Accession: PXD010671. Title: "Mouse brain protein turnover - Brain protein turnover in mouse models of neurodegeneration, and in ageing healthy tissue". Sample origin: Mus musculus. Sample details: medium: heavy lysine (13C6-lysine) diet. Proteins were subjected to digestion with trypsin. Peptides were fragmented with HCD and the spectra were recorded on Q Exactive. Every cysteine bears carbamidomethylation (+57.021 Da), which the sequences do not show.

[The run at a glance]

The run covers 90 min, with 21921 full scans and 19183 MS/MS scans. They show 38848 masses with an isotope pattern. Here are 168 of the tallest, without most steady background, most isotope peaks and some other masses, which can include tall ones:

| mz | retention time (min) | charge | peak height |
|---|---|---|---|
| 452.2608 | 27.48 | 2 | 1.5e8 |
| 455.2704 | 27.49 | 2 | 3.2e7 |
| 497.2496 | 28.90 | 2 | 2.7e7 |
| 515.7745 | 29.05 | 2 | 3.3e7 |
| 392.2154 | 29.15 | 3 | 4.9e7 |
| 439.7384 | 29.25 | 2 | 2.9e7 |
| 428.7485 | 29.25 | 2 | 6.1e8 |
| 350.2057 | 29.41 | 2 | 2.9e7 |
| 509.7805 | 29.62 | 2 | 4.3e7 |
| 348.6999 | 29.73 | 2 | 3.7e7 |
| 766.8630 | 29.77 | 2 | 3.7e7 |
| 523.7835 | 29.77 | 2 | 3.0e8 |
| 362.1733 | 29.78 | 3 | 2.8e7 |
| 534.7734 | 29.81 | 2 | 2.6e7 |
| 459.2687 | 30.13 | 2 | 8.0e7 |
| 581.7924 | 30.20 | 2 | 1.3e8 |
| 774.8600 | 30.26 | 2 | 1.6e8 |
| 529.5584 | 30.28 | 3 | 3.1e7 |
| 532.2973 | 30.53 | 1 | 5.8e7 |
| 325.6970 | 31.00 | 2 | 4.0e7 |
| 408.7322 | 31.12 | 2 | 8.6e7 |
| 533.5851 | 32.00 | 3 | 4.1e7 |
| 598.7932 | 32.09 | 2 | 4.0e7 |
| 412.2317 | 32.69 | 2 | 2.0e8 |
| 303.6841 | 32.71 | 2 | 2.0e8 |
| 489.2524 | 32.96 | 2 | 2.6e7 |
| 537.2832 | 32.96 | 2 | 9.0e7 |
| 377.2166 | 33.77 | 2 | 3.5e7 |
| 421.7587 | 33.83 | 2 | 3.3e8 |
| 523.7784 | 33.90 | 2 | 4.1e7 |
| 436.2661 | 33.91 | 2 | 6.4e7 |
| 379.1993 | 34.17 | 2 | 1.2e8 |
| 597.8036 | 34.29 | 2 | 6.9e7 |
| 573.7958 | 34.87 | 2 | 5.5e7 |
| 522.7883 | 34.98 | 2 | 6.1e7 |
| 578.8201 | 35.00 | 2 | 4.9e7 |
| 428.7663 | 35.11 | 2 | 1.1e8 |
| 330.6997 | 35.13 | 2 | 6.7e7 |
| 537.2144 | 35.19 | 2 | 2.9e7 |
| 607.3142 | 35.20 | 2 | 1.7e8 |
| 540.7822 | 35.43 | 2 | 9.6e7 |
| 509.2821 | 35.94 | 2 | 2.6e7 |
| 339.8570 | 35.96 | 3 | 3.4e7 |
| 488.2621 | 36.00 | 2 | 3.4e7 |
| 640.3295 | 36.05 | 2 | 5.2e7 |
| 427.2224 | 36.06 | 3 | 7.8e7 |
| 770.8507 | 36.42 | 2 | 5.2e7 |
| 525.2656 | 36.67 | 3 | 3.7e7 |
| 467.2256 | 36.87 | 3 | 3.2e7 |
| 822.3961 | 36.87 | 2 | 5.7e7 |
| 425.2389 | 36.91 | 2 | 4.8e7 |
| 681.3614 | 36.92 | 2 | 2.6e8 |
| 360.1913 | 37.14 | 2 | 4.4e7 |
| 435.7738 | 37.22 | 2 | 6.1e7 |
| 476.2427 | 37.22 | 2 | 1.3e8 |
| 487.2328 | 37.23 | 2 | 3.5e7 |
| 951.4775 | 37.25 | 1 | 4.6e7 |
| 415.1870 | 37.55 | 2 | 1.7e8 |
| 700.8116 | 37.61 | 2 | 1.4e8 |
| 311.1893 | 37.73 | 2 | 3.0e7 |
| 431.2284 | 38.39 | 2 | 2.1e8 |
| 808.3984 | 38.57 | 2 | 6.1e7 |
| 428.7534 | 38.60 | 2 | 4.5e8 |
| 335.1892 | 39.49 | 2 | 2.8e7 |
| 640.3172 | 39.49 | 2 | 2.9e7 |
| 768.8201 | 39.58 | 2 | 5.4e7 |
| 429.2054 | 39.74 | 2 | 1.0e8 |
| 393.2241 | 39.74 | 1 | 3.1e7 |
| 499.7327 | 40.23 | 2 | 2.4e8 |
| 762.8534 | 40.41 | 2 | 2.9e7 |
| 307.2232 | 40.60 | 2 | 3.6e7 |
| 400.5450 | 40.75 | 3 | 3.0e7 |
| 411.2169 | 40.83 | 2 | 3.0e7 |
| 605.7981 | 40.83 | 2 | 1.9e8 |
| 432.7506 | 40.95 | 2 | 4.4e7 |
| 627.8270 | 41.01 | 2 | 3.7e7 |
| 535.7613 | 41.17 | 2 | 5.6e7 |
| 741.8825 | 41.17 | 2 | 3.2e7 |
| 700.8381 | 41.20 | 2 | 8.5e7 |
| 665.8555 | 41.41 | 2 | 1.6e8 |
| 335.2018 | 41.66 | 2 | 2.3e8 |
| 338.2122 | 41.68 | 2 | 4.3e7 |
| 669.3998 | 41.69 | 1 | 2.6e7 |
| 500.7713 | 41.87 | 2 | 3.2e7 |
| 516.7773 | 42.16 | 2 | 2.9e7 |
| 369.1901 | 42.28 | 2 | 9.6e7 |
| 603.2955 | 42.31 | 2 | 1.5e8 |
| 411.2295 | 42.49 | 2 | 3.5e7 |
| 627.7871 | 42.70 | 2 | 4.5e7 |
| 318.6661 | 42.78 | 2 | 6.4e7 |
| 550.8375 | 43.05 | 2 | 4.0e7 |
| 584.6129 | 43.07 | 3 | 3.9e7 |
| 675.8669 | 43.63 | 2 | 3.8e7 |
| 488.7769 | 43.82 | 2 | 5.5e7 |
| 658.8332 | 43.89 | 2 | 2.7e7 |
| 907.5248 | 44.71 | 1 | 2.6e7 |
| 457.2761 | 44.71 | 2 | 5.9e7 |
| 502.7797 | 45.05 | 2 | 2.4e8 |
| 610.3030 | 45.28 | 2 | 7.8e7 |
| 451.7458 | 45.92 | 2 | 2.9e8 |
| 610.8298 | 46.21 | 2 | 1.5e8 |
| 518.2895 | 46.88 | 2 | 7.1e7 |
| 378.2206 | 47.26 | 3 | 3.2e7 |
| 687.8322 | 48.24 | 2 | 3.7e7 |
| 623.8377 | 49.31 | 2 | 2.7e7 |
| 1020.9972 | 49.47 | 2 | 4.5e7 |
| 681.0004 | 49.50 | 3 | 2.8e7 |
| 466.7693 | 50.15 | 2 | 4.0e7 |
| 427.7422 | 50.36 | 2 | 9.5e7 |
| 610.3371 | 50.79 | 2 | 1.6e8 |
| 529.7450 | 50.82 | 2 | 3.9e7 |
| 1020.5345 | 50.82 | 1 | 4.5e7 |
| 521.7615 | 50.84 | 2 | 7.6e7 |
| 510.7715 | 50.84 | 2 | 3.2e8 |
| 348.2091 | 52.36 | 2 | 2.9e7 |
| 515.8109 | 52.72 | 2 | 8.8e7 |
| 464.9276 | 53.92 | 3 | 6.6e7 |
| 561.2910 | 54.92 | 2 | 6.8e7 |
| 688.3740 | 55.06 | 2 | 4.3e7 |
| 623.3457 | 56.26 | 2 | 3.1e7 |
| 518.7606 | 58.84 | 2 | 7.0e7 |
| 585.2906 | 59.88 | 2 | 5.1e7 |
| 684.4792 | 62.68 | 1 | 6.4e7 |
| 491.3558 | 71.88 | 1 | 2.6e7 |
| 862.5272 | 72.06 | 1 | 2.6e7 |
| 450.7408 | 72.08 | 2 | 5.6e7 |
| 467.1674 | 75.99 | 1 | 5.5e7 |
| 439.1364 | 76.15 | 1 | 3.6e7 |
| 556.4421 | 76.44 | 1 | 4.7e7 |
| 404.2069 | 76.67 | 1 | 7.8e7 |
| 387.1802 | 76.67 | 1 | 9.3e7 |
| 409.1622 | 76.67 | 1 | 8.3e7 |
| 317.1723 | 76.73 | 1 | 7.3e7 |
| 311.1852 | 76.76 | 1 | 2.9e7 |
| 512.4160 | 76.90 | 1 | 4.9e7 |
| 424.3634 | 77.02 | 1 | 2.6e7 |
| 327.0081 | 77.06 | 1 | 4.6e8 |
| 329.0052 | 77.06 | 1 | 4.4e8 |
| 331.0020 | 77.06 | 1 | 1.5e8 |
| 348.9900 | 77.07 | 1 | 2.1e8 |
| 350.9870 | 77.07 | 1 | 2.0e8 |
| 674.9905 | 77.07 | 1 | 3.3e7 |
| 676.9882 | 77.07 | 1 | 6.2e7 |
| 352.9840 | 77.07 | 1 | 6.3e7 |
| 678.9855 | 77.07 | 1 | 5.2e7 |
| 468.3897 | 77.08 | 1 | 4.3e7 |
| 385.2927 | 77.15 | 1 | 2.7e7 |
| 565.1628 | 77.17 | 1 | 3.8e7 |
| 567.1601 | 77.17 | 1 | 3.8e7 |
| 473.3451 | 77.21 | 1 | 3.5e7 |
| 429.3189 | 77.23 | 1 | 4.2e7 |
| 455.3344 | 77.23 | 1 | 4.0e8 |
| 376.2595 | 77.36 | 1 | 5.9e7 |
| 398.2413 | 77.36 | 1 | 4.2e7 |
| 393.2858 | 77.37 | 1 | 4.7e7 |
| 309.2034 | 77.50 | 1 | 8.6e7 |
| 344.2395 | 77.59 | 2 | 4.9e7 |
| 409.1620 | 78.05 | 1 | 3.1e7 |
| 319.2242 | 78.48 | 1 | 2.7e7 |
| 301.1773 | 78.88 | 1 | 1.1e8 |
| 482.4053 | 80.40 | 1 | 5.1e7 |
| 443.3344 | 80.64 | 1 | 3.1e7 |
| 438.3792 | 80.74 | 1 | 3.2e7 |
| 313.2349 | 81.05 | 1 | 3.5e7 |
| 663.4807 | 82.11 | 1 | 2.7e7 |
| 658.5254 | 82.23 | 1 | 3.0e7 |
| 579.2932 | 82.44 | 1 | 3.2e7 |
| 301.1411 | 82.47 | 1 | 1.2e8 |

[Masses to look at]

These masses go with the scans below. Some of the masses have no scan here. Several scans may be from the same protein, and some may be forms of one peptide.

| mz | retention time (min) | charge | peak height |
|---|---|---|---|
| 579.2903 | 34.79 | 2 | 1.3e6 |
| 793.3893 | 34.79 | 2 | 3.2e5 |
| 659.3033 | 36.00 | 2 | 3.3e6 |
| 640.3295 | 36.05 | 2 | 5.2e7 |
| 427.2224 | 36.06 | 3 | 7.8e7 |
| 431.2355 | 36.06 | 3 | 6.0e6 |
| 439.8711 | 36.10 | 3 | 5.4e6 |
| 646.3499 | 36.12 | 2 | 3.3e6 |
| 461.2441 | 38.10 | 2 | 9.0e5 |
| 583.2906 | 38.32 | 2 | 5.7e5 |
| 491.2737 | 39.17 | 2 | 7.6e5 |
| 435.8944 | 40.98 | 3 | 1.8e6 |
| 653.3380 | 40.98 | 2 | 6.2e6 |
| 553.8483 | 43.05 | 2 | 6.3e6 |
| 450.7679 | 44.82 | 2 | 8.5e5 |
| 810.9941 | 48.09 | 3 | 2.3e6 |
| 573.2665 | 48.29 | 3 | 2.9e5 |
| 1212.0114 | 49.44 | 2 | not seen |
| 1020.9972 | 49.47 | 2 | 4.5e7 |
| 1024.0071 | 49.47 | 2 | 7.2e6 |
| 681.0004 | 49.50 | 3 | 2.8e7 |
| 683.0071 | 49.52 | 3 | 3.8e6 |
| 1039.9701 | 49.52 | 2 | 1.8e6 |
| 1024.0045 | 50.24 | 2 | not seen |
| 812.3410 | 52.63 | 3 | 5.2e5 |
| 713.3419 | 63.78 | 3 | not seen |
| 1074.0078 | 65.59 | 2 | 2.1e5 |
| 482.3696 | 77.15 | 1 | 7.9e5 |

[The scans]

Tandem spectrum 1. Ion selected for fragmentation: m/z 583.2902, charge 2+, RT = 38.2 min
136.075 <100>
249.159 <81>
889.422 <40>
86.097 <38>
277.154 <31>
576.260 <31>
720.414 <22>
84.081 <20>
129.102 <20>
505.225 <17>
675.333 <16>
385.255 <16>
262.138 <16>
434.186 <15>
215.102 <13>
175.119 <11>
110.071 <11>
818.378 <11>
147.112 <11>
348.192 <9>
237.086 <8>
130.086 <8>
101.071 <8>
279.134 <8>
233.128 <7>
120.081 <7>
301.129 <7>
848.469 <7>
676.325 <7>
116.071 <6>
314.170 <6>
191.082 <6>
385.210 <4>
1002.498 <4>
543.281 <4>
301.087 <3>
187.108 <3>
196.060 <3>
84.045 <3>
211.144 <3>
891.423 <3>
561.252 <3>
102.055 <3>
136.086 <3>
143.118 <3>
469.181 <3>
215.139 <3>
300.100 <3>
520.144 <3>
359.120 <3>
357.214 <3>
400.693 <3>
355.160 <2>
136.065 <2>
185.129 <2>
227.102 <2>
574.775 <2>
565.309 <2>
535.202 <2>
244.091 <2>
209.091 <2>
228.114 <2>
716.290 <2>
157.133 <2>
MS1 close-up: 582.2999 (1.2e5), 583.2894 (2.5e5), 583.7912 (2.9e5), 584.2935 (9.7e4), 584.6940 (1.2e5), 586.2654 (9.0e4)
Matches:
1. YLAE[+14.0157]VAAGDDK (90%)
From: 14-3-3 protein zeta/delta (Ywhaz, P63101)
Interpreted peaks:
136.075	Y immonium
249.159	a2
889.422	y9
86.097	L/I immonium
277.154	b2
576.260	y6
84.081	K-NH3 immonium
129.102	y1-H2O
505.225	y5
675.333	y7
262.138	y2
434.186	y4
215.102	AE[+14.0157] internal
818.378	y8
147.112	y1
348.192	b3
130.086	y1-NH3
314.170	AE[+14.0157]V internal
1002.498	y10
187.108	AE[+14.0157]-CO internal
359.120	AGDD internal
400.693	y8-H2O^2
185.129	LA internal
574.775	p-NH3^2
244.091	AGD internal
157.133	LA-CO internal

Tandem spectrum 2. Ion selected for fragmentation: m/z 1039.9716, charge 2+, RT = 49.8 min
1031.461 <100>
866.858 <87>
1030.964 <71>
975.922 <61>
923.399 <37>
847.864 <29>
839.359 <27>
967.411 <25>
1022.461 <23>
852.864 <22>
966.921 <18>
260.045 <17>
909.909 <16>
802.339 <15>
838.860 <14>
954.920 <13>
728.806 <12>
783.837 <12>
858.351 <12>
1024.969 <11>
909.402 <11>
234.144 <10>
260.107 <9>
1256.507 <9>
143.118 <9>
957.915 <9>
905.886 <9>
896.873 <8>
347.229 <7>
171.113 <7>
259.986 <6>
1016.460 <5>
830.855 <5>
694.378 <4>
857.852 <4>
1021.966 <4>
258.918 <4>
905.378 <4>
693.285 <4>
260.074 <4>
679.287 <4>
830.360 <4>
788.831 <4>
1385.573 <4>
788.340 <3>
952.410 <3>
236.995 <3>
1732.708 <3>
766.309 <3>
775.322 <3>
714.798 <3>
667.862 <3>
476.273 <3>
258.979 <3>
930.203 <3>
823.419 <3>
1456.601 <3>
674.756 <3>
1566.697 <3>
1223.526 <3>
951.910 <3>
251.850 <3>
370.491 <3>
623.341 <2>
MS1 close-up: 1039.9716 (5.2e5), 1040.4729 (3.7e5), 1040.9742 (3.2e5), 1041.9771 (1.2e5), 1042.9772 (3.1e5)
Matches: unassigned

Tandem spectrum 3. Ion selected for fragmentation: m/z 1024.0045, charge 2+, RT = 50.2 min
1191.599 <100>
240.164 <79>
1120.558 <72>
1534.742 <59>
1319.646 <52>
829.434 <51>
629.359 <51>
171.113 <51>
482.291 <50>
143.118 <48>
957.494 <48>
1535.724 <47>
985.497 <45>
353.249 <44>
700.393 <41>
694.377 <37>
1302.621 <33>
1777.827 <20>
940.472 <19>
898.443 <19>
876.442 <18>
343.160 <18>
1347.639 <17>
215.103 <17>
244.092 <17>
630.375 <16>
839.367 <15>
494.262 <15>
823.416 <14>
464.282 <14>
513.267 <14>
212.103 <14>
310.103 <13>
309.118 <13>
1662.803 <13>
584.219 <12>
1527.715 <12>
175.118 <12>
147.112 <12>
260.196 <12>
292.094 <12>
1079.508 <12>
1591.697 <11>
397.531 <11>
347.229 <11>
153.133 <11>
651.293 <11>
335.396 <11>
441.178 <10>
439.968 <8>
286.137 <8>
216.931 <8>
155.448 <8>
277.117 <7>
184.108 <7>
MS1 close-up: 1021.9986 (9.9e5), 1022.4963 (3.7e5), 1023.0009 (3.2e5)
Matches:
1. GIVDQSQQAYQEAFEISK[+6.0201] (99%)
From: 14-3-3 protein zeta/delta (Ywhaz, P63101)
Interpreted peaks:
1191.599	y10
240.164	y2
1120.558	y9
1534.742	y13
1319.646	y11
829.434	y7
629.359	y5
171.113	b2
482.291	y4
143.118	a2
957.494	y8
353.249	y3
700.393	y6
1302.621	y11-NH3
1777.827	y15
940.472	y8-NH3
343.160	VDQ internal
215.103	VD internal
244.092	DQ internal
464.282	y4-H2O
513.267	b5
1662.803	y14
153.133	y1
277.117	FE internal

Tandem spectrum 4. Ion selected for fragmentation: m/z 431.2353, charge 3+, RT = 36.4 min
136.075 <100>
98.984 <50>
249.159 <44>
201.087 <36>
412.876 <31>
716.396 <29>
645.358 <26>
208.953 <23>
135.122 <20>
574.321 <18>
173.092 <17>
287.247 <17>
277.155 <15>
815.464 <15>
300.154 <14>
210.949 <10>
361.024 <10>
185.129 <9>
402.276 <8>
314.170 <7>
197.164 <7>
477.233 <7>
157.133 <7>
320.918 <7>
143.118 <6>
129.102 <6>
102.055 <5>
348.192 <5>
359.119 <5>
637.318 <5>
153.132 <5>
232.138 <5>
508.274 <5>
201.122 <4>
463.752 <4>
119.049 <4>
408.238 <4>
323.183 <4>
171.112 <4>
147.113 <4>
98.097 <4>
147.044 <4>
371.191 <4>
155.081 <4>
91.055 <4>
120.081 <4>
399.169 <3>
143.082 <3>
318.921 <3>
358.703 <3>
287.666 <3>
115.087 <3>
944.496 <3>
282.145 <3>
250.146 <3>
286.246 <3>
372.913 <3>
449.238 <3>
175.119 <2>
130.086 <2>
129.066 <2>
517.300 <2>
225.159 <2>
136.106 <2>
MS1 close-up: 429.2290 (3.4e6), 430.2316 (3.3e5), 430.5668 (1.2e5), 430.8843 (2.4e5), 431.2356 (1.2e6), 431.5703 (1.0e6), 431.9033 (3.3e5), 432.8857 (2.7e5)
Relative to scan 1, the neutral mass is about 126.12 Da heavier. The peaks in common include that scan's b2 and b3. Shifted by that mass: scan 1's y8 to 944.496 (y9 here).
Matches:
1. YLAEVAAGDDK[+6.0201]K[+6.0201] (99%)
From: 14-3-3 protein zeta/delta (Ywhaz, P63101)
Interpreted peaks:
136.075	Y immonium
249.159	a2
201.087	AE internal
716.396	y7
645.358	y6
135.122	y1-H2O
574.321	y5
173.092	AE-CO internal
287.247	y2
277.155	b2
815.464	y8
300.154	AEV internal
185.129	LA internal
402.276	y3
314.170	LAE internal
477.233	b4
157.133	LA-CO internal
143.118	VA-CO internal
102.055	E immonium
348.192	b3
359.119	AGDD internal
153.132	y1
508.274	y10^2
463.752	y9-H2O^2
408.238	y8^2
323.183	y6^2
171.112	VA internal
371.191	AEVA internal
143.082	AA internal
358.703	y7^2
287.666	y5^2
115.087	AA-CO internal
944.496	y9
282.145	AEV-H2O internal
250.146	y4-H2O^2
449.238	a4
129.066	AG internal
517.300	y4
136.106	y1-NH3

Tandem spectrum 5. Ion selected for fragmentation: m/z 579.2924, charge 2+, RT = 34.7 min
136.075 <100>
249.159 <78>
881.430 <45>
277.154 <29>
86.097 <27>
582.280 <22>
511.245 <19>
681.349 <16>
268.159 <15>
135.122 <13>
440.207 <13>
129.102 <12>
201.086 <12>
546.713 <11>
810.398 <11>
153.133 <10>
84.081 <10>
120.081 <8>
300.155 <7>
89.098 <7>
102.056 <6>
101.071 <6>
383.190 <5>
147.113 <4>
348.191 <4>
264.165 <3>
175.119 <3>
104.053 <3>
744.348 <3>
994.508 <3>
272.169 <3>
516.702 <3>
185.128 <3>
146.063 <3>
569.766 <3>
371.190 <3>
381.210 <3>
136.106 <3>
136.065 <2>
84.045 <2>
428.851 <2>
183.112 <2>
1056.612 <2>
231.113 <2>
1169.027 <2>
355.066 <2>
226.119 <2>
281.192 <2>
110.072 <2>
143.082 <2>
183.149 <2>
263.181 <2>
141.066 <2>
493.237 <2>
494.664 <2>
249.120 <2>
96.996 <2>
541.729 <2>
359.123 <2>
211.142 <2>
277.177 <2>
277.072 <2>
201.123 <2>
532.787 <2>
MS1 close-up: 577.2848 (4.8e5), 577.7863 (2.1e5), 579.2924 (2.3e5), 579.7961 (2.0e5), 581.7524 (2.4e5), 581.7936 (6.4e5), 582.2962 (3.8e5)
Relative to scan 4, the neutral mass is about 134.11 Da lighter. The peaks in common include scan 4's b2, b3 and y1. Shifted by that mass: scan 4's y3 to 268.159 (y2 here), y4 to 383.190 (y3 here), y5 to 440.207 (y4 here), y6 to 511.245 (y5 here), y7 to 582.280 (y6 here).
Matches:
1. YLAEVAAGDDK[+6.0201] (99%)
From: 14-3-3 protein zeta/delta (Ywhaz, P63101)
Interpreted peaks:
136.075	Y immonium
249.159	a2
881.430	y9
277.154	b2
86.097	L/I immonium
582.280	y6
511.245	y5
681.349	y7
268.159	y2
135.122	y1-H2O
440.207	y4
201.086	AE internal
810.398	y8
153.133	y1
300.155	AEV internal
102.056	E immonium
383.190	y3
348.191	b3
994.508	y10
185.128	LA internal
371.190	AEVA internal
136.106	y1-NH3
84.045	E-H2O immonium
143.082	AA internal
493.237	y5-H2O

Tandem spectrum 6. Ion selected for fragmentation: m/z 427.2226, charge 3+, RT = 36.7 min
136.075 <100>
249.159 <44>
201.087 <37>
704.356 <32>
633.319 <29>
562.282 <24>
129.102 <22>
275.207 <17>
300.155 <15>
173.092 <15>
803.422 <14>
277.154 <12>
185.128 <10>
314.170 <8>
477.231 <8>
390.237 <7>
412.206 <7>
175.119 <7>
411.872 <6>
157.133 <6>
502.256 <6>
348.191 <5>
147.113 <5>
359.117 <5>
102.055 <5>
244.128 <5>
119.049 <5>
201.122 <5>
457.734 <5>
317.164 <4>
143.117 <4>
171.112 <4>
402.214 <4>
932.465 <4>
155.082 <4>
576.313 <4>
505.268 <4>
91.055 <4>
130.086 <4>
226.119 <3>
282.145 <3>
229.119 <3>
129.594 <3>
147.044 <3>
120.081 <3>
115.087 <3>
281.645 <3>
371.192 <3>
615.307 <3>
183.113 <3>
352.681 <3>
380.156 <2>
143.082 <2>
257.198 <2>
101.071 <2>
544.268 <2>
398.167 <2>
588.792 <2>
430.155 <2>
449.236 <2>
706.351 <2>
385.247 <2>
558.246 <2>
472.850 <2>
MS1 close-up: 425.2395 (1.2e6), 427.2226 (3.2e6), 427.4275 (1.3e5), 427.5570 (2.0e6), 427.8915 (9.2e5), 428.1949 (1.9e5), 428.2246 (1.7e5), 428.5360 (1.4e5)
Against scan 4, the neutral mass is about 12.04 Da lighter. The peaks in common include scan 4's b2, b3 and b4. Moved by the same mass, divided by the ion's charge: that scan's y2 to 275.207, y3 to 390.237, y4 to 505.268, y5 to 562.282, y5^2 to 281.645.
Matches:
1. YLAEVAAGDDKK (99%)
From: 14-3-3 protein zeta/delta (Ywhaz, P63101)
Interpreted peaks:
136.075	Y immonium
249.159	a2
201.087	AE internal
704.356	y7
633.319	y6
562.282	y5
129.102	y1-H2O
275.207	y2
300.155	AEV internal
173.092	AE-CO internal
803.422	y8
277.154	b2
185.128	LA internal
314.170	LAE internal
477.231	b4
390.237	y3
157.133	LA-CO internal
502.256	y10^2
348.191	b3
147.113	y1
359.117	AGDD internal
102.055	E immonium
244.128	y4-H2O^2
201.122	EV-CO internal
457.734	y9-H2O^2
317.164	y6^2
143.117	VA-CO internal
171.112	VA internal
402.214	y8^2
932.465	y9
505.268	y4
130.086	y1-NH3
282.145	AEV-H2O internal
229.119	EV internal
129.594	y2-NH3^2
115.087	AA-CO internal
281.645	y5^2
371.192	AEVA internal
615.307	y6-H2O
352.681	y7^2
143.082	AA internal
257.198	y2-H2O
544.268	y5-H2O
449.236	a4

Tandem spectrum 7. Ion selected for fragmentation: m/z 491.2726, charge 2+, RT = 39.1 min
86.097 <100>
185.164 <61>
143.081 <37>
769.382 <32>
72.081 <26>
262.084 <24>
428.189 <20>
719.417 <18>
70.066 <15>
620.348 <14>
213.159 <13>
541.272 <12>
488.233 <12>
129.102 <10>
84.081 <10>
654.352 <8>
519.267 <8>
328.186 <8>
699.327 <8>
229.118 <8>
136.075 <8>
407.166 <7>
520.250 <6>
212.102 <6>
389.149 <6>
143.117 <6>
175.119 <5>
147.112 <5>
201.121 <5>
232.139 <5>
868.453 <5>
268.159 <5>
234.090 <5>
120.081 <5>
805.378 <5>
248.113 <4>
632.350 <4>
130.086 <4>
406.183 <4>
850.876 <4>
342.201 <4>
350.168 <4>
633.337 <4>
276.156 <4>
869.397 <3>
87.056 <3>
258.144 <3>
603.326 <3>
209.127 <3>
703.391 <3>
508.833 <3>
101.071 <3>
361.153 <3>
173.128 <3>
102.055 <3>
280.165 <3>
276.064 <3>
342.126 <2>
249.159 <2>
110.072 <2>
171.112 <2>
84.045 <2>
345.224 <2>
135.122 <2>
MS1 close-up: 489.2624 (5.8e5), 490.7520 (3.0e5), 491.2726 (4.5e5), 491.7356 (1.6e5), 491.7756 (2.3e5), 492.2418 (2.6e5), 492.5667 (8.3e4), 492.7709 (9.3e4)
Matches:
1. LVDIICDK[+6.0201] (99%)
From: Ras-related protein Rab-3C (Rab3c, P62823) (or a close relative)
Interpreted peaks:
86.097	L/I immonium
185.164	a2
769.382	y6
72.081	V immonium
428.189	y3
213.159	b2
541.272	y4
654.352	y5
328.186	b3
229.118	DI internal
389.149	ICD internal
201.121	DI-CO internal
868.453	y7
268.159	y2
342.201	DII internal
276.064	CD internal
135.122	y1-H2O

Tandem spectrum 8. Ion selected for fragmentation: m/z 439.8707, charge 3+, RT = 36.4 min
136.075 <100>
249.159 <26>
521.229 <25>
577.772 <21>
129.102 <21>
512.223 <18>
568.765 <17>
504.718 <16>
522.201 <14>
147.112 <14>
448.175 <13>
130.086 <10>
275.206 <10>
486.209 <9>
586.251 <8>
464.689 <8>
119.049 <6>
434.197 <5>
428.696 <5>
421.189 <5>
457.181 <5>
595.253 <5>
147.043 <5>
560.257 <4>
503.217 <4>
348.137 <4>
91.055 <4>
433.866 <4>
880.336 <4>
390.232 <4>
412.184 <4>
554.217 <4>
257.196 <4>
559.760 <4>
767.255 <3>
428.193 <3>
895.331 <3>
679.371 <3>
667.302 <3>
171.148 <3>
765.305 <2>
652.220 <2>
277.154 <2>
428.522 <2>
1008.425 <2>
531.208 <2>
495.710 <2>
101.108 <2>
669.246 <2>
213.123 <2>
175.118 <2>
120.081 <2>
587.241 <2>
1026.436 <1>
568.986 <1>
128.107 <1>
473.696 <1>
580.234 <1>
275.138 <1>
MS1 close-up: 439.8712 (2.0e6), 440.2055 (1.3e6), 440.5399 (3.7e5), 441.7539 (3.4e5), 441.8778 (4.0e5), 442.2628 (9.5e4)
Against scan 6, the neutral mass is about 37.94 Da heavier. The peaks in common include scan 6's b2, y1, y2 and y3. Moved by the same mass, divided by the ion's charge: that scan's y8^2 to 421.189, y10^2 to 521.229.
Matches:
1. YLAEVAAGDDKK + a potassium ion in place of a proton (+37.956 Da) (site open) (90%)
From: 14-3-3 protein zeta/delta (Ywhaz, P63101)
Interpreted peaks:
136.075	Y immonium
249.159	a2
521.229	y10^2
577.772	y11^2
129.102	y1-H2O
512.223	y10-H2O^2
568.765	y11-H2O^2
147.112	y1
130.086	y1-NH3
275.206	y2
586.251	b11^2
434.197	p-NH3^3
421.189	y8^2
433.866	p-H2O^3
390.232	y3
412.184	y8-H2O^2
257.196	y2-H2O
277.154	b2
101.108	K immonium

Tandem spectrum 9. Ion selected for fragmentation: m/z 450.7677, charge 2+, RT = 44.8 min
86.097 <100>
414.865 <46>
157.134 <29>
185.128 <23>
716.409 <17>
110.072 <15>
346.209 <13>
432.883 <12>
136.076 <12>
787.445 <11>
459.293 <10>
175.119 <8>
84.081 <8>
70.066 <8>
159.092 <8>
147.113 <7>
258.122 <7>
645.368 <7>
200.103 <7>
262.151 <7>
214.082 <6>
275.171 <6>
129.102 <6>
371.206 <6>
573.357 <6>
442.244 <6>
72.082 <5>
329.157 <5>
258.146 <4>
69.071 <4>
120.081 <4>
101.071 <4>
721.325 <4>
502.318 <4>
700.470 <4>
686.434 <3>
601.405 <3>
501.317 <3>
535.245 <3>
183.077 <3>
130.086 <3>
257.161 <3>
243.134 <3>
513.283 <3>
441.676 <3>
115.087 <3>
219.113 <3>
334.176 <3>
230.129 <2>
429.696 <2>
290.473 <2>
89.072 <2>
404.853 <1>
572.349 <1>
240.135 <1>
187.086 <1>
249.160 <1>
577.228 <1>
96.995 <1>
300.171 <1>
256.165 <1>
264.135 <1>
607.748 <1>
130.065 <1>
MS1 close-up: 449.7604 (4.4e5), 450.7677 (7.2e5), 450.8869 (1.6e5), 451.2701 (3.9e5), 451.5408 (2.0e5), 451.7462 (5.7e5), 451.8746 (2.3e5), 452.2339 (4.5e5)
Matches:
1. IAAWLAQK (99%)
From: Cathepsin F (Ctsf, Q9R013)
Interpreted peaks:
86.097	L/I immonium
157.134	a2
185.128	b2
716.409	y6
346.209	y3
787.445	y7
459.293	y4
84.081	K-NH3 immonium
159.092	W immonium
147.113	y1
258.122	AW internal
645.368	y5
200.103	AQ internal
275.171	y2
129.102	y1-H2O
371.206	AWL internal
442.244	b4
258.146	y2-NH3
101.071	Q immonium
130.086	y1-NH3
257.161	y2-H2O
230.129	AW-CO internal
300.171	WL internal
256.165	b3

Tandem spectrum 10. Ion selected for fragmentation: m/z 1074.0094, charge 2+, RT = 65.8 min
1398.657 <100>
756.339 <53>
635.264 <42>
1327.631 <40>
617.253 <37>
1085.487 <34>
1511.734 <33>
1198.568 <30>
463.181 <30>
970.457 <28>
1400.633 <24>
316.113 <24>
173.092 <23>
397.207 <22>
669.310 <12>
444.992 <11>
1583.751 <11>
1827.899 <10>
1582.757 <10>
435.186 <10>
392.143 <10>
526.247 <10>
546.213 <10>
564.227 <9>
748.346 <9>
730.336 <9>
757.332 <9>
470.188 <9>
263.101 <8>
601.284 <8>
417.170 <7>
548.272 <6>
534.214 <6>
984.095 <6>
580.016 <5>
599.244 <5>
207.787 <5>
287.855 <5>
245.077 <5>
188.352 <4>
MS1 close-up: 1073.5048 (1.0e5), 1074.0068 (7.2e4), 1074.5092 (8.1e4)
Matches: unknown

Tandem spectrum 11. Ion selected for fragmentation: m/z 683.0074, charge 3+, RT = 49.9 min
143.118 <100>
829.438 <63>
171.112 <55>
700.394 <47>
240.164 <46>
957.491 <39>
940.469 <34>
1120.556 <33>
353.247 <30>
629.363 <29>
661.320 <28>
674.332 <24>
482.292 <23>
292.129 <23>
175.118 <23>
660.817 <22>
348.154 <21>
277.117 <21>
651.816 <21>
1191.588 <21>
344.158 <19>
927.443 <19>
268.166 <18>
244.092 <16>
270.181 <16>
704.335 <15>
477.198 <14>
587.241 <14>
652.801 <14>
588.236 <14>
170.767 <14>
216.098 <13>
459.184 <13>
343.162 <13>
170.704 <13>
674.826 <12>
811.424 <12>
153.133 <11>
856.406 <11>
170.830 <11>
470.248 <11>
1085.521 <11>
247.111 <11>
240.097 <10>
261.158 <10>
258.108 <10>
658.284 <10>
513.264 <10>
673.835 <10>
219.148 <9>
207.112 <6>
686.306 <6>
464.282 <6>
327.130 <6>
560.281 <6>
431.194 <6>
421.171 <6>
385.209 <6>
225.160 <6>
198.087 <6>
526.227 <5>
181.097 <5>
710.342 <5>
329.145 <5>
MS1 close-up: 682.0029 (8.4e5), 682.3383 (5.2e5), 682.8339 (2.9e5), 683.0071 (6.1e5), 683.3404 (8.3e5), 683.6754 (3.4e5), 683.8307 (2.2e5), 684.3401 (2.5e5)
Same neutral mass as scan 3, in a different charge state and at about the same time. The peaks in common include that scan's y3, y4, y5, y6, y7, y8, y9 and y10.
Matches:
1. GIVDQSQQAYQEAFEISK[+6.0201] (99%)
From: 14-3-3 protein zeta/delta (Ywhaz, P63101)
Interpreted peaks:
143.118	a2
829.438	y7
171.112	b2
700.394	y6
240.164	y2
957.491	y8
940.469	y8-NH3
1120.556	y9
353.247	y3
629.363	y5
482.292	y4
292.129	YQ internal
348.154	EAF internal
277.117	FE internal
651.816	y11-NH3^2
1191.588	y10
344.158	QSQ internal
927.443	b9
244.092	DQ internal
270.181	b3
477.198	EAFE internal
216.098	QS internal
459.184	DQSQ internal
343.162	VDQ internal
811.424	y7-H2O
153.133	y1
856.406	b8
470.248	y8-H2O^2
240.097	QE-H2O internal
258.108	QE internal
513.264	b5
464.282	y4-H2O
421.171	YQE internal
385.209	b4
198.087	QS-H2O internal
710.342	b7-H2O
329.145	QEA internal

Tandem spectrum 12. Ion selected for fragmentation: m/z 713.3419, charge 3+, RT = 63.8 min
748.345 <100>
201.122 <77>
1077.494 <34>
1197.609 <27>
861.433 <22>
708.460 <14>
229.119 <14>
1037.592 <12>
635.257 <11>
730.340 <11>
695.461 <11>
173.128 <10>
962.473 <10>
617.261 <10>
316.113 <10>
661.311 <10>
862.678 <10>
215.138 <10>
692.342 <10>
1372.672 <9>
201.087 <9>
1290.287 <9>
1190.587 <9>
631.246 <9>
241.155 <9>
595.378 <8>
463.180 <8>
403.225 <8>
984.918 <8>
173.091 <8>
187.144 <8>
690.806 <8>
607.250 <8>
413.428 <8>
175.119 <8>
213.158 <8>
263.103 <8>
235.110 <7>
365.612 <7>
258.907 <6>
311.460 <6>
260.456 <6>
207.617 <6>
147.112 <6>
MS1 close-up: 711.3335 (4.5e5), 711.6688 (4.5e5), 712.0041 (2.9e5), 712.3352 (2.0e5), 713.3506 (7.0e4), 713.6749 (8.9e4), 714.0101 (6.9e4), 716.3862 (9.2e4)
Matches:
1. TAFDEAIAELDTLSEESYK[+6.0201] (99%)
From: 14-3-3 protein zeta/delta (Ywhaz, P63101)
Interpreted peaks:
748.345	b7
201.122	LS internal
1077.494	y9
861.433	y7
229.119	LD internal
635.257	b6
730.340	b7-H2O
173.128	LS-CO internal
962.473	y8
617.261	b6-H2O
316.113	DEA internal
661.311	y5
215.138	TL internal
1372.672	b13-H2O
201.087	EA internal
1190.587	y10
463.180	AFDE internal
403.225	y3
173.091	b2
187.144	TL-CO internal
263.103	FD internal

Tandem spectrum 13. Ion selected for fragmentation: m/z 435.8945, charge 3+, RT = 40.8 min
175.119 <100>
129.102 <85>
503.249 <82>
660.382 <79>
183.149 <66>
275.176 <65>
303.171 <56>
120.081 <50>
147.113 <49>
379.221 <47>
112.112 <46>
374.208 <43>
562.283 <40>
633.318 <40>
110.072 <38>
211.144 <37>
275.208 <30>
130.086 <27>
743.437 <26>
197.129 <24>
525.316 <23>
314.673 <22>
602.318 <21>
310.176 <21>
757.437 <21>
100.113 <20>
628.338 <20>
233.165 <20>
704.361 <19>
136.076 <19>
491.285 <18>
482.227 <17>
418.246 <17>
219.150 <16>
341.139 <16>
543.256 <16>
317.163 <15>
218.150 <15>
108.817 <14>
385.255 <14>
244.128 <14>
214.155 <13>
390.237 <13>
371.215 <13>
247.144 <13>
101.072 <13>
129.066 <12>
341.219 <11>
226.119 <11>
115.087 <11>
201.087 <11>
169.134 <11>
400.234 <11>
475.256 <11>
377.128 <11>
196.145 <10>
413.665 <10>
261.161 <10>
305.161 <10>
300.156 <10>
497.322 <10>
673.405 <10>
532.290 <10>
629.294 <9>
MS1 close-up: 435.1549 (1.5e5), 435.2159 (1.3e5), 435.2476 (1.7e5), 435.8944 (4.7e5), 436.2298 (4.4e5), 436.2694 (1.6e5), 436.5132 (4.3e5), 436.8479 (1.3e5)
Against scan 6, this peptide measures about 26.02 Da heavier. Recurring here: scan 6's y1, y2, y3, y5, y6, y6^2 and y7. Shifted by that mass: scan 6's b2 to 303.171, b3 to 374.208, b4 to 503.249.
Matches:
1. [+26.0157]-YLAEVAAGDDKK (90%)
From: 14-3-3 protein zeta/delta (Ywhaz, P63101)
Interpreted peaks:
129.102	y1-H2O
503.249	b4
275.176	a2
303.171	b2
147.113	y1
374.208	b3
562.283	y5
633.318	y6
275.208	y2
130.086	y1-NH3
602.318	b5
704.361	y7
136.076	Y immonium
317.163	y6^2
244.128	y4-H2O^2
390.237	y3
475.256	a4
300.156	AEV internal

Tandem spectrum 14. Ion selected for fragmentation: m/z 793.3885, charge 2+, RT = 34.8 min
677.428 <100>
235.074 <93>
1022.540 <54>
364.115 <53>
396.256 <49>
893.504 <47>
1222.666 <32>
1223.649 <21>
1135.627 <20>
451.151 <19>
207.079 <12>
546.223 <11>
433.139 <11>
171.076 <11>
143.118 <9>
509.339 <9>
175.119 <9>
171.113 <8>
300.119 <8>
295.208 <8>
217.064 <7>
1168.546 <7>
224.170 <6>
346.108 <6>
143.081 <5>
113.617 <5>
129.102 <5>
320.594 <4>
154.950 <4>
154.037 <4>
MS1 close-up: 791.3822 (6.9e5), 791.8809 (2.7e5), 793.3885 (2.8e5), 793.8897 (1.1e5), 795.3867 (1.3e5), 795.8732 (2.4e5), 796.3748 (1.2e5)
Matches:
1. M[+15.9949]SESLETDPAITAAK[+6.0201] (99%)
From: Ras-related protein Rab-3C (Rab3c, P62823)
Interpreted peaks:
677.428	y7
235.074	b2
1022.540	y10
364.115	b3
396.256	y4
893.504	y9
1222.666	y12
1135.627	y11
451.151	b4
207.079	a2
546.223	b5-H2O
433.139	b4-H2O
171.076	b2-CH4SO
509.339	y5
300.119	b3-CH4SO
295.208	y3
217.064	b2-H2O
224.170	y2
346.108	b3-H2O
143.081	AA internal

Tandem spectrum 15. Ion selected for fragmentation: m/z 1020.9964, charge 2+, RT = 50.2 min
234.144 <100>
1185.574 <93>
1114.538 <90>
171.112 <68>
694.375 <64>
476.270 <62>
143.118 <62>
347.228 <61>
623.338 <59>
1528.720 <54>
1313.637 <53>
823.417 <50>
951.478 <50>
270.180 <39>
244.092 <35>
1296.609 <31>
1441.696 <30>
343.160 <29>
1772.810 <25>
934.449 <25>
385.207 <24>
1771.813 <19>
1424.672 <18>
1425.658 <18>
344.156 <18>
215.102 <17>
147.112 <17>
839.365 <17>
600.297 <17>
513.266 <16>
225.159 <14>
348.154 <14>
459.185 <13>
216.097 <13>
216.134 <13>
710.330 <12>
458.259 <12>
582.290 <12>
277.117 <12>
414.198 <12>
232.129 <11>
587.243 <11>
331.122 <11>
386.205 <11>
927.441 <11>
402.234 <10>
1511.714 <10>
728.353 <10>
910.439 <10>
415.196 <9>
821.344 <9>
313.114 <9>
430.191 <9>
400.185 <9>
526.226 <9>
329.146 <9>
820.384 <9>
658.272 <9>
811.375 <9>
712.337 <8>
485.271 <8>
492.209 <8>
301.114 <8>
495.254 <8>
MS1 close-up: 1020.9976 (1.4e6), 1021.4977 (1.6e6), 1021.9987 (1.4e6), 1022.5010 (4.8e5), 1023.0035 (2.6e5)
Relative to scan 3, the neutral mass is about 6.02 Da lighter. Shared peaks include that scan's b2 and b5. Shifted by that mass: that scan's y1 to 147.112, y2 to 234.144, y3 to 347.228, y4 to 476.270, y5 to 623.338.
Matches:
1. GIVDQSQQAYQEAFEISK (99%)
From: 14-3-3 protein zeta/delta (Ywhaz, P63101)
Interpreted peaks:
234.144	y2
1185.574	y10
1114.538	y9
171.112	b2
694.375	y6
476.270	y4
143.118	a2
347.228	y3
623.338	y5
1528.720	y13
1313.637	y11
823.417	y7
951.478	y8
270.180	b3
244.092	DQ internal
1296.609	y11-NH3
1441.696	y12
343.160	VDQ internal
1772.810	y15 iso1
934.449	y8-NH3
385.207	b4
1771.813	y15
1424.672	y12-NH3
344.156	QSQ internal
215.102	VD internal
147.112	y1
600.297	b6
513.266	b5
348.154	EAF internal
459.185	DQSQ internal
216.097	QS internal
216.134	y2-H2O
458.259	y4-H2O
582.290	b6-H2O
277.117	FE internal
331.122	DQS internal
728.353	b7
313.114	DQS-H2O internal
430.191	VDQS internal
329.146	QEA internal
820.384	y14-NH3^2
485.271	a5
492.209	AYQE internal
495.254	b5-H2O

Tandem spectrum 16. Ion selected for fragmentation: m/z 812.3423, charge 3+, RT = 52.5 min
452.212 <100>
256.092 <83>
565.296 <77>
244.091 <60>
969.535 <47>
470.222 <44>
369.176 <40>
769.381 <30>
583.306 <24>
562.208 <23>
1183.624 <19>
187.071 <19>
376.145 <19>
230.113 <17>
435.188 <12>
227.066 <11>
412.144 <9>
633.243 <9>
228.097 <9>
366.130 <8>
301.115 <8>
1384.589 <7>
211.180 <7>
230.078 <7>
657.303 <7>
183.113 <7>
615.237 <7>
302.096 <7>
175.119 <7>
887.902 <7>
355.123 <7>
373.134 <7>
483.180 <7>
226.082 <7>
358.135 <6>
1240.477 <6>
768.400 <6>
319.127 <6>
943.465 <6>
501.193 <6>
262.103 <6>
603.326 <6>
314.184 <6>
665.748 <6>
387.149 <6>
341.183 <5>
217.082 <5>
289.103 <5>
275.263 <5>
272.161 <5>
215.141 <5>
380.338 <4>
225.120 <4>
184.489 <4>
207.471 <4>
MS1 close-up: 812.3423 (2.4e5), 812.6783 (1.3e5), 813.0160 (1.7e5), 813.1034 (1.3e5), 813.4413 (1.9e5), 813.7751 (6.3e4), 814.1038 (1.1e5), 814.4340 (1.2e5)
Matches:
1. [+26.0157]-DNLTLWTSDTQGDEAEAGEGGEN (40%)
From: 14-3-3 protein zeta/delta (Ywhaz, P63101), if the peptide is right
Interpreted peaks:
452.212	b4-H2O
256.092	b2
565.296	b5-H2O
244.091	y2-H2O
470.222	b4
369.176	b3
769.381	b6
583.306	b5
562.208	y6
187.071	GE internal
376.145	y4
230.113	TQ internal
633.243	y7
228.097	a2
301.115	y3-H2O
615.237	y7-H2O
302.096	y3-NH3
373.134	GDEA internal
358.135	y4-H2O
319.127	y3
262.103	y2
387.149	EAGE internal
341.183	a3
217.082	DT internal

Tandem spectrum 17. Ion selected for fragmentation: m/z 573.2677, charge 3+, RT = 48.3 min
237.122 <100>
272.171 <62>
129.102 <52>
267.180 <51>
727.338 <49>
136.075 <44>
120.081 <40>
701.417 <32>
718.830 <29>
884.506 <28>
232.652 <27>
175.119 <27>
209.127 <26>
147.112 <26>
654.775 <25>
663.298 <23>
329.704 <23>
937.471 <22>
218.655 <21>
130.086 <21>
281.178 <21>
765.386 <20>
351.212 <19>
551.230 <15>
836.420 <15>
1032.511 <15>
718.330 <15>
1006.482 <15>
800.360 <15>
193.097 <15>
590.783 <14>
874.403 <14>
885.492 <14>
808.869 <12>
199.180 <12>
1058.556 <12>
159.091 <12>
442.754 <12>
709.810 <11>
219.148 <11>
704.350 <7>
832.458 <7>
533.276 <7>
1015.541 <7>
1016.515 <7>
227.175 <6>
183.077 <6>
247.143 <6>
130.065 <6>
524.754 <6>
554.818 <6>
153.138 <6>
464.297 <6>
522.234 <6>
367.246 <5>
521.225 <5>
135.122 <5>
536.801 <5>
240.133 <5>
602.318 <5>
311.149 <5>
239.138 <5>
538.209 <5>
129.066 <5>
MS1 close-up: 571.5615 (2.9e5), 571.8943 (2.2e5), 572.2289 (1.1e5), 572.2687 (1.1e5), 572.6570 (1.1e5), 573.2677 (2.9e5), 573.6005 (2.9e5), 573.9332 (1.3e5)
Matches: no peptide assigned

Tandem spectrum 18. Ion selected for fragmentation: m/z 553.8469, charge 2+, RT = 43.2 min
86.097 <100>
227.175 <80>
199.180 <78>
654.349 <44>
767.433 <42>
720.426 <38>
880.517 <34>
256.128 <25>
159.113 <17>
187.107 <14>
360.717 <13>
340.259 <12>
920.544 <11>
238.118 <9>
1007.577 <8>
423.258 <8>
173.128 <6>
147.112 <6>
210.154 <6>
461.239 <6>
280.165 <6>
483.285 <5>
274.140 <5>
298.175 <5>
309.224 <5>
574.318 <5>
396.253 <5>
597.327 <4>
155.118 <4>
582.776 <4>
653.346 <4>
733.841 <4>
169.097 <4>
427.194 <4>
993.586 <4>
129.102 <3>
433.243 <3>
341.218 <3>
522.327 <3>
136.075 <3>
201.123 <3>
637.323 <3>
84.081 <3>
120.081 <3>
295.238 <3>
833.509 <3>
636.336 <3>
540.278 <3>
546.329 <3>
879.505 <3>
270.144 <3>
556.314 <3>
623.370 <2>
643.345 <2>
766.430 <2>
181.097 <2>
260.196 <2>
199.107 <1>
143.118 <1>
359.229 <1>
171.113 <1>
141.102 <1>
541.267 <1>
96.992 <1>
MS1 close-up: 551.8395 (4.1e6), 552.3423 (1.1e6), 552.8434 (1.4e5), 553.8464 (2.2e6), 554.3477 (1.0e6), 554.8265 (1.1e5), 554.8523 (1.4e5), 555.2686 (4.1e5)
Matches:
1. LLIIGNSSVGK[+6.0201] (40%)
2. ILIIGNSSVGK[+6.0201] (40%)
3. LLLIGNSSVGK[+6.0201] (15%)
Leucine and isoleucine cannot be told apart here.
From: Ras-related protein Rab-3C (Rab3c, P62823) (or a close relative)
Interpreted peaks for the first candidate:
86.097	L/I immonium
227.175	b2
199.180	a2
654.349	y7
767.433	y8
880.517	y9
256.128	SSV-H2O internal
159.113	SV-CO internal
187.107	SV internal
340.259	b3
210.154	y2
483.285	y5
274.140	SSV internal
309.224	y3
396.253	y4
597.327	y6
169.097	SV-H2O internal
637.323	y7-NH3
636.336	y7-H2O
143.118	IG-CO internal
171.113	IG internal

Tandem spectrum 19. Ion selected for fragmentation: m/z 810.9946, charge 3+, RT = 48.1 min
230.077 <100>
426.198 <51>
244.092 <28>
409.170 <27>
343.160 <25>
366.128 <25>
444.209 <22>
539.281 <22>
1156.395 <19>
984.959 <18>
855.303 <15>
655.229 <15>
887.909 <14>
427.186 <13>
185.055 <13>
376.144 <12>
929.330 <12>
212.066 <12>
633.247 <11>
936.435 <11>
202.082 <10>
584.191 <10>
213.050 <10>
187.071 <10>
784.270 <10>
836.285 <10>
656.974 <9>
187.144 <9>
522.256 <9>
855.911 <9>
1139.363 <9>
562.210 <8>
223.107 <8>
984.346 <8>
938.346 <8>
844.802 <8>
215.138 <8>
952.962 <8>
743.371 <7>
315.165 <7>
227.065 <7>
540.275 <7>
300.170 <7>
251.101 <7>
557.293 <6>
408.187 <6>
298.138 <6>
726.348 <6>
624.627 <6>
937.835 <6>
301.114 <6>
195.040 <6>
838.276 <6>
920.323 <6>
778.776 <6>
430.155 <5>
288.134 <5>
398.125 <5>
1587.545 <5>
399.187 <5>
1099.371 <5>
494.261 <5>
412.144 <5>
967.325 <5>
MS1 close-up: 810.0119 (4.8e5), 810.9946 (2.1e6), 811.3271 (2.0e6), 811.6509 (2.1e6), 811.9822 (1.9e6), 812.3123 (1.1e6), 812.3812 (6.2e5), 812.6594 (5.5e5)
Matches:
1. DNLTLWTSDTQGDEAEAGEGGEN, carrying a sodium ion in place of a proton (+21.982 Da) at an undetermined site (90%)
From: 14-3-3 protein zeta/delta (Ywhaz, P63101)
Interpreted peaks:
230.077	b2
426.198	b4-H2O
244.092	y2-H2O
343.160	b3
444.209	b4
539.281	b5-H2O
1156.395	y12
855.303	y9
427.186	b4-NH3
376.144	y4
212.066	b2-H2O
633.247	y7
202.082	a2
213.050	b2-NH3
187.071	GE internal
784.270	y8
187.144	LT-CO internal
1139.363	y12-NH3
562.210	y6
984.346	y10
215.138	LT internal
743.371	b6
315.165	a3
300.170	LW internal
557.293	b5
726.348	b6-NH3
301.114	y3-H2O
838.276	y9-NH3
430.155	QGDE internal
288.134	WT internal
1587.545	y16
1099.371	y11
967.325	y10-NH3

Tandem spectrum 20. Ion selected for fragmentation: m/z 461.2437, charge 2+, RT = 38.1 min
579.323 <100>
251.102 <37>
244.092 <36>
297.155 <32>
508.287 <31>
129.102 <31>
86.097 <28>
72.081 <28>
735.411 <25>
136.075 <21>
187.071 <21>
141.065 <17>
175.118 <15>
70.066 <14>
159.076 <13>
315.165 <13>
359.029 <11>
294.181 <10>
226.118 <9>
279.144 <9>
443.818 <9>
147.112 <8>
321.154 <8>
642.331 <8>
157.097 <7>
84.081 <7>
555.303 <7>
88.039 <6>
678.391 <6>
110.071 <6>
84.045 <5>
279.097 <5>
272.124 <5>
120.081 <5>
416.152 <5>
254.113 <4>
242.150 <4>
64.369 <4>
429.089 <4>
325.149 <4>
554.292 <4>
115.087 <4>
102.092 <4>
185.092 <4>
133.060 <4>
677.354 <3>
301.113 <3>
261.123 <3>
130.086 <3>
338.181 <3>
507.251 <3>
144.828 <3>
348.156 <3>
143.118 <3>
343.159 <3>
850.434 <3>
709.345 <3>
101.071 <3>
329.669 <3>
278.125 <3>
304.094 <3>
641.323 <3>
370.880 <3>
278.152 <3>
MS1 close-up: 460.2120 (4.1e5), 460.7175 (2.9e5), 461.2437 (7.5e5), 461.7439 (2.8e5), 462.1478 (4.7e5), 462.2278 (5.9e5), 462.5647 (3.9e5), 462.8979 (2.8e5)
Matches:
1. ADGVAGLYR (99%)
From: Solute carrier family 25 member 44 (Slc25a44, Q8BGF9)
Interpreted peaks:
579.323	y5
244.092	b3
508.287	y4
129.102	GV-CO internal
86.097	L/I immonium
72.081	V immonium
735.411	y7
136.075	Y immonium
187.071	b2
175.118	y1
159.076	a2
315.165	a4
321.154	y2-NH3
157.097	GV internal
88.039	D immonium
678.391	y6
272.124	DGV internal
242.150	AGL internal
325.149	b4-H2O
338.181	y2
343.159	b4
850.434	y8

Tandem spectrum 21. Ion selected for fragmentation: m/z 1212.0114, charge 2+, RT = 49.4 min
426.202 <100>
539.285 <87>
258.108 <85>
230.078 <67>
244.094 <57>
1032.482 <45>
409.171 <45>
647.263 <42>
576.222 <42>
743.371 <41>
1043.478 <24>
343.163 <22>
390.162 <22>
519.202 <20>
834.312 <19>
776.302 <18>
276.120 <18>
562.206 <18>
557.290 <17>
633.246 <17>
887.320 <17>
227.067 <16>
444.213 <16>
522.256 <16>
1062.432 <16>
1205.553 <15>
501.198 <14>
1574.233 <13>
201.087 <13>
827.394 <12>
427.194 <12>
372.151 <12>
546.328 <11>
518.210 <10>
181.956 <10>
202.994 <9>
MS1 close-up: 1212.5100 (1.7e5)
Relative to scan 19, the neutral mass is about 7.95 Da lighter. The peaks in common include scan 19's b2, b3, b4, b5 and b6. Moved by the same mass: scan 19's y8 to 776.302.
Matches:
1. DNLTLWTSDTQGDEAEAGEGGE[+14.0157]N (85%)
From: 14-3-3 protein zeta/delta (Ywhaz, P63101)
Interpreted peaks:
426.202	b4-H2O
539.285	b5-H2O
258.108	y2-H2O
230.078	b2
244.094	GEG internal
647.263	y7
576.222	y6
743.371	b6
343.163	b3
390.162	y4
519.202	y5
776.302	y8
276.120	y2
557.290	b5
444.213	b4
501.198	y5-H2O
201.087	EA internal
827.394	b7-NH3
372.151	y4-H2O

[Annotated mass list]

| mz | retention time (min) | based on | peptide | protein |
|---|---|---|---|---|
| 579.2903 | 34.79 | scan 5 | YLAEVAAGDDK[+6.0201] | Ywhaz |
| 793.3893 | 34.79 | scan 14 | M[+15.9949]SESLETDPAITAAK[+6.0201] | Rab3c |
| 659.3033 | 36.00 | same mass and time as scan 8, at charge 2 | YLAEVAAGDDKK and a potassium ion in place of a proton (+37.956 Da), position not fixed by the fragments | Ywhaz |
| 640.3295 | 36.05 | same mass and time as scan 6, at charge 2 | YLAEVAAGDDKK | Ywhaz |
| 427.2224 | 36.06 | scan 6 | YLAEVAAGDDKK | Ywhaz |
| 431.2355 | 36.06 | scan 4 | YLAEVAAGDDK[+6.0201]K[+6.0201] | Ywhaz |
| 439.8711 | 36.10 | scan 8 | YLAEVAAGDDKK + a potassium ion in place of a proton (+37.956 Da) (site open) | Ywhaz |
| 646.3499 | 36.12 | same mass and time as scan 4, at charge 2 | YLAEVAAGDDK[+6.0201]K[+6.0201] | Ywhaz |
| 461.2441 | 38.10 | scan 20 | ADGVAGLYR | Slc25a44 |
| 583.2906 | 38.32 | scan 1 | YLAE[+14.0157]VAAGDDK | Ywhaz |
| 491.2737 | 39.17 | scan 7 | LVDIICDK[+6.0201] | Rab3c (or a close relative) |
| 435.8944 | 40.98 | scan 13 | [+26.0157]-YLAEVAAGDDKK | Ywhaz |
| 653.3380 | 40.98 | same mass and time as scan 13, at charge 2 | [+26.0157]-YLAEVAAGDDKK | Ywhaz |
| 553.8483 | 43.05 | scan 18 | LLIIGNSSVGK[+6.0201] (I or L uncertain) | Rab3c (or a close relative) |
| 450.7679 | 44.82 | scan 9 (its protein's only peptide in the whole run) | IAAWLAQK | Ctsf (rests on one peptide) |
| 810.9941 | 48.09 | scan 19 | DNLTLWTSDTQGDEAEAGEGGEN with a sodium ion in place of a proton (+21.982 Da); the site is not settled | Ywhaz |
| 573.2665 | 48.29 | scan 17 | unassigned | - |
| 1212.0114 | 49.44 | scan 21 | DNLTLWTSDTQGDEAEAGEGGE[+14.0157]N | Ywhaz |
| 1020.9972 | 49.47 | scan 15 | GIVDQSQQAYQEAFEISK | Ywhaz |
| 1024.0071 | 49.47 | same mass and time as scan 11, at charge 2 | GIVDQSQQAYQEAFEISK[+6.0201] | Ywhaz |
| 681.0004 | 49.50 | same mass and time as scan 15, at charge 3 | GIVDQSQQAYQEAFEISK | Ywhaz |
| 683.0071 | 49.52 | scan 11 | GIVDQSQQAYQEAFEISK[+6.0201] | Ywhaz |
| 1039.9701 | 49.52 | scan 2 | unassigned | - |
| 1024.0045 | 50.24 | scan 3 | GIVDQSQQAYQEAFEISK[+6.0201] | Ywhaz |
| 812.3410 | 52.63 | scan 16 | [+26.0157]-DNLTLWTSDTQGDEAEAGEGGEN (only a guess) | Ywhaz, if the peptide is right |
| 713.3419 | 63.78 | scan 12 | TAFDEAIAELDTLSEESYK[+6.0201] | Ywhaz |
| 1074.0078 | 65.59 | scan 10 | unassigned | - |
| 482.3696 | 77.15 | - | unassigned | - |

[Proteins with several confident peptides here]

- Scans 1, 3, 4, 5, 6, 8, 11, 12, 13, 15, 19 and 21: 5 peptides of 14-3-3 protein zeta/delta (Ywhaz, P63101). These scans cover residues 128-157, 194-212 and 223-245 of its 245 residues. Scan 16 may belong here too.
- Scans 7, 14 and 18: 3 peptides of Ras-related protein Rab-3C (Rab3c, P62823). These scans cover residues 33-43 and 187-209 of its 227 residues. 2 of the peptides could also come from a close relative.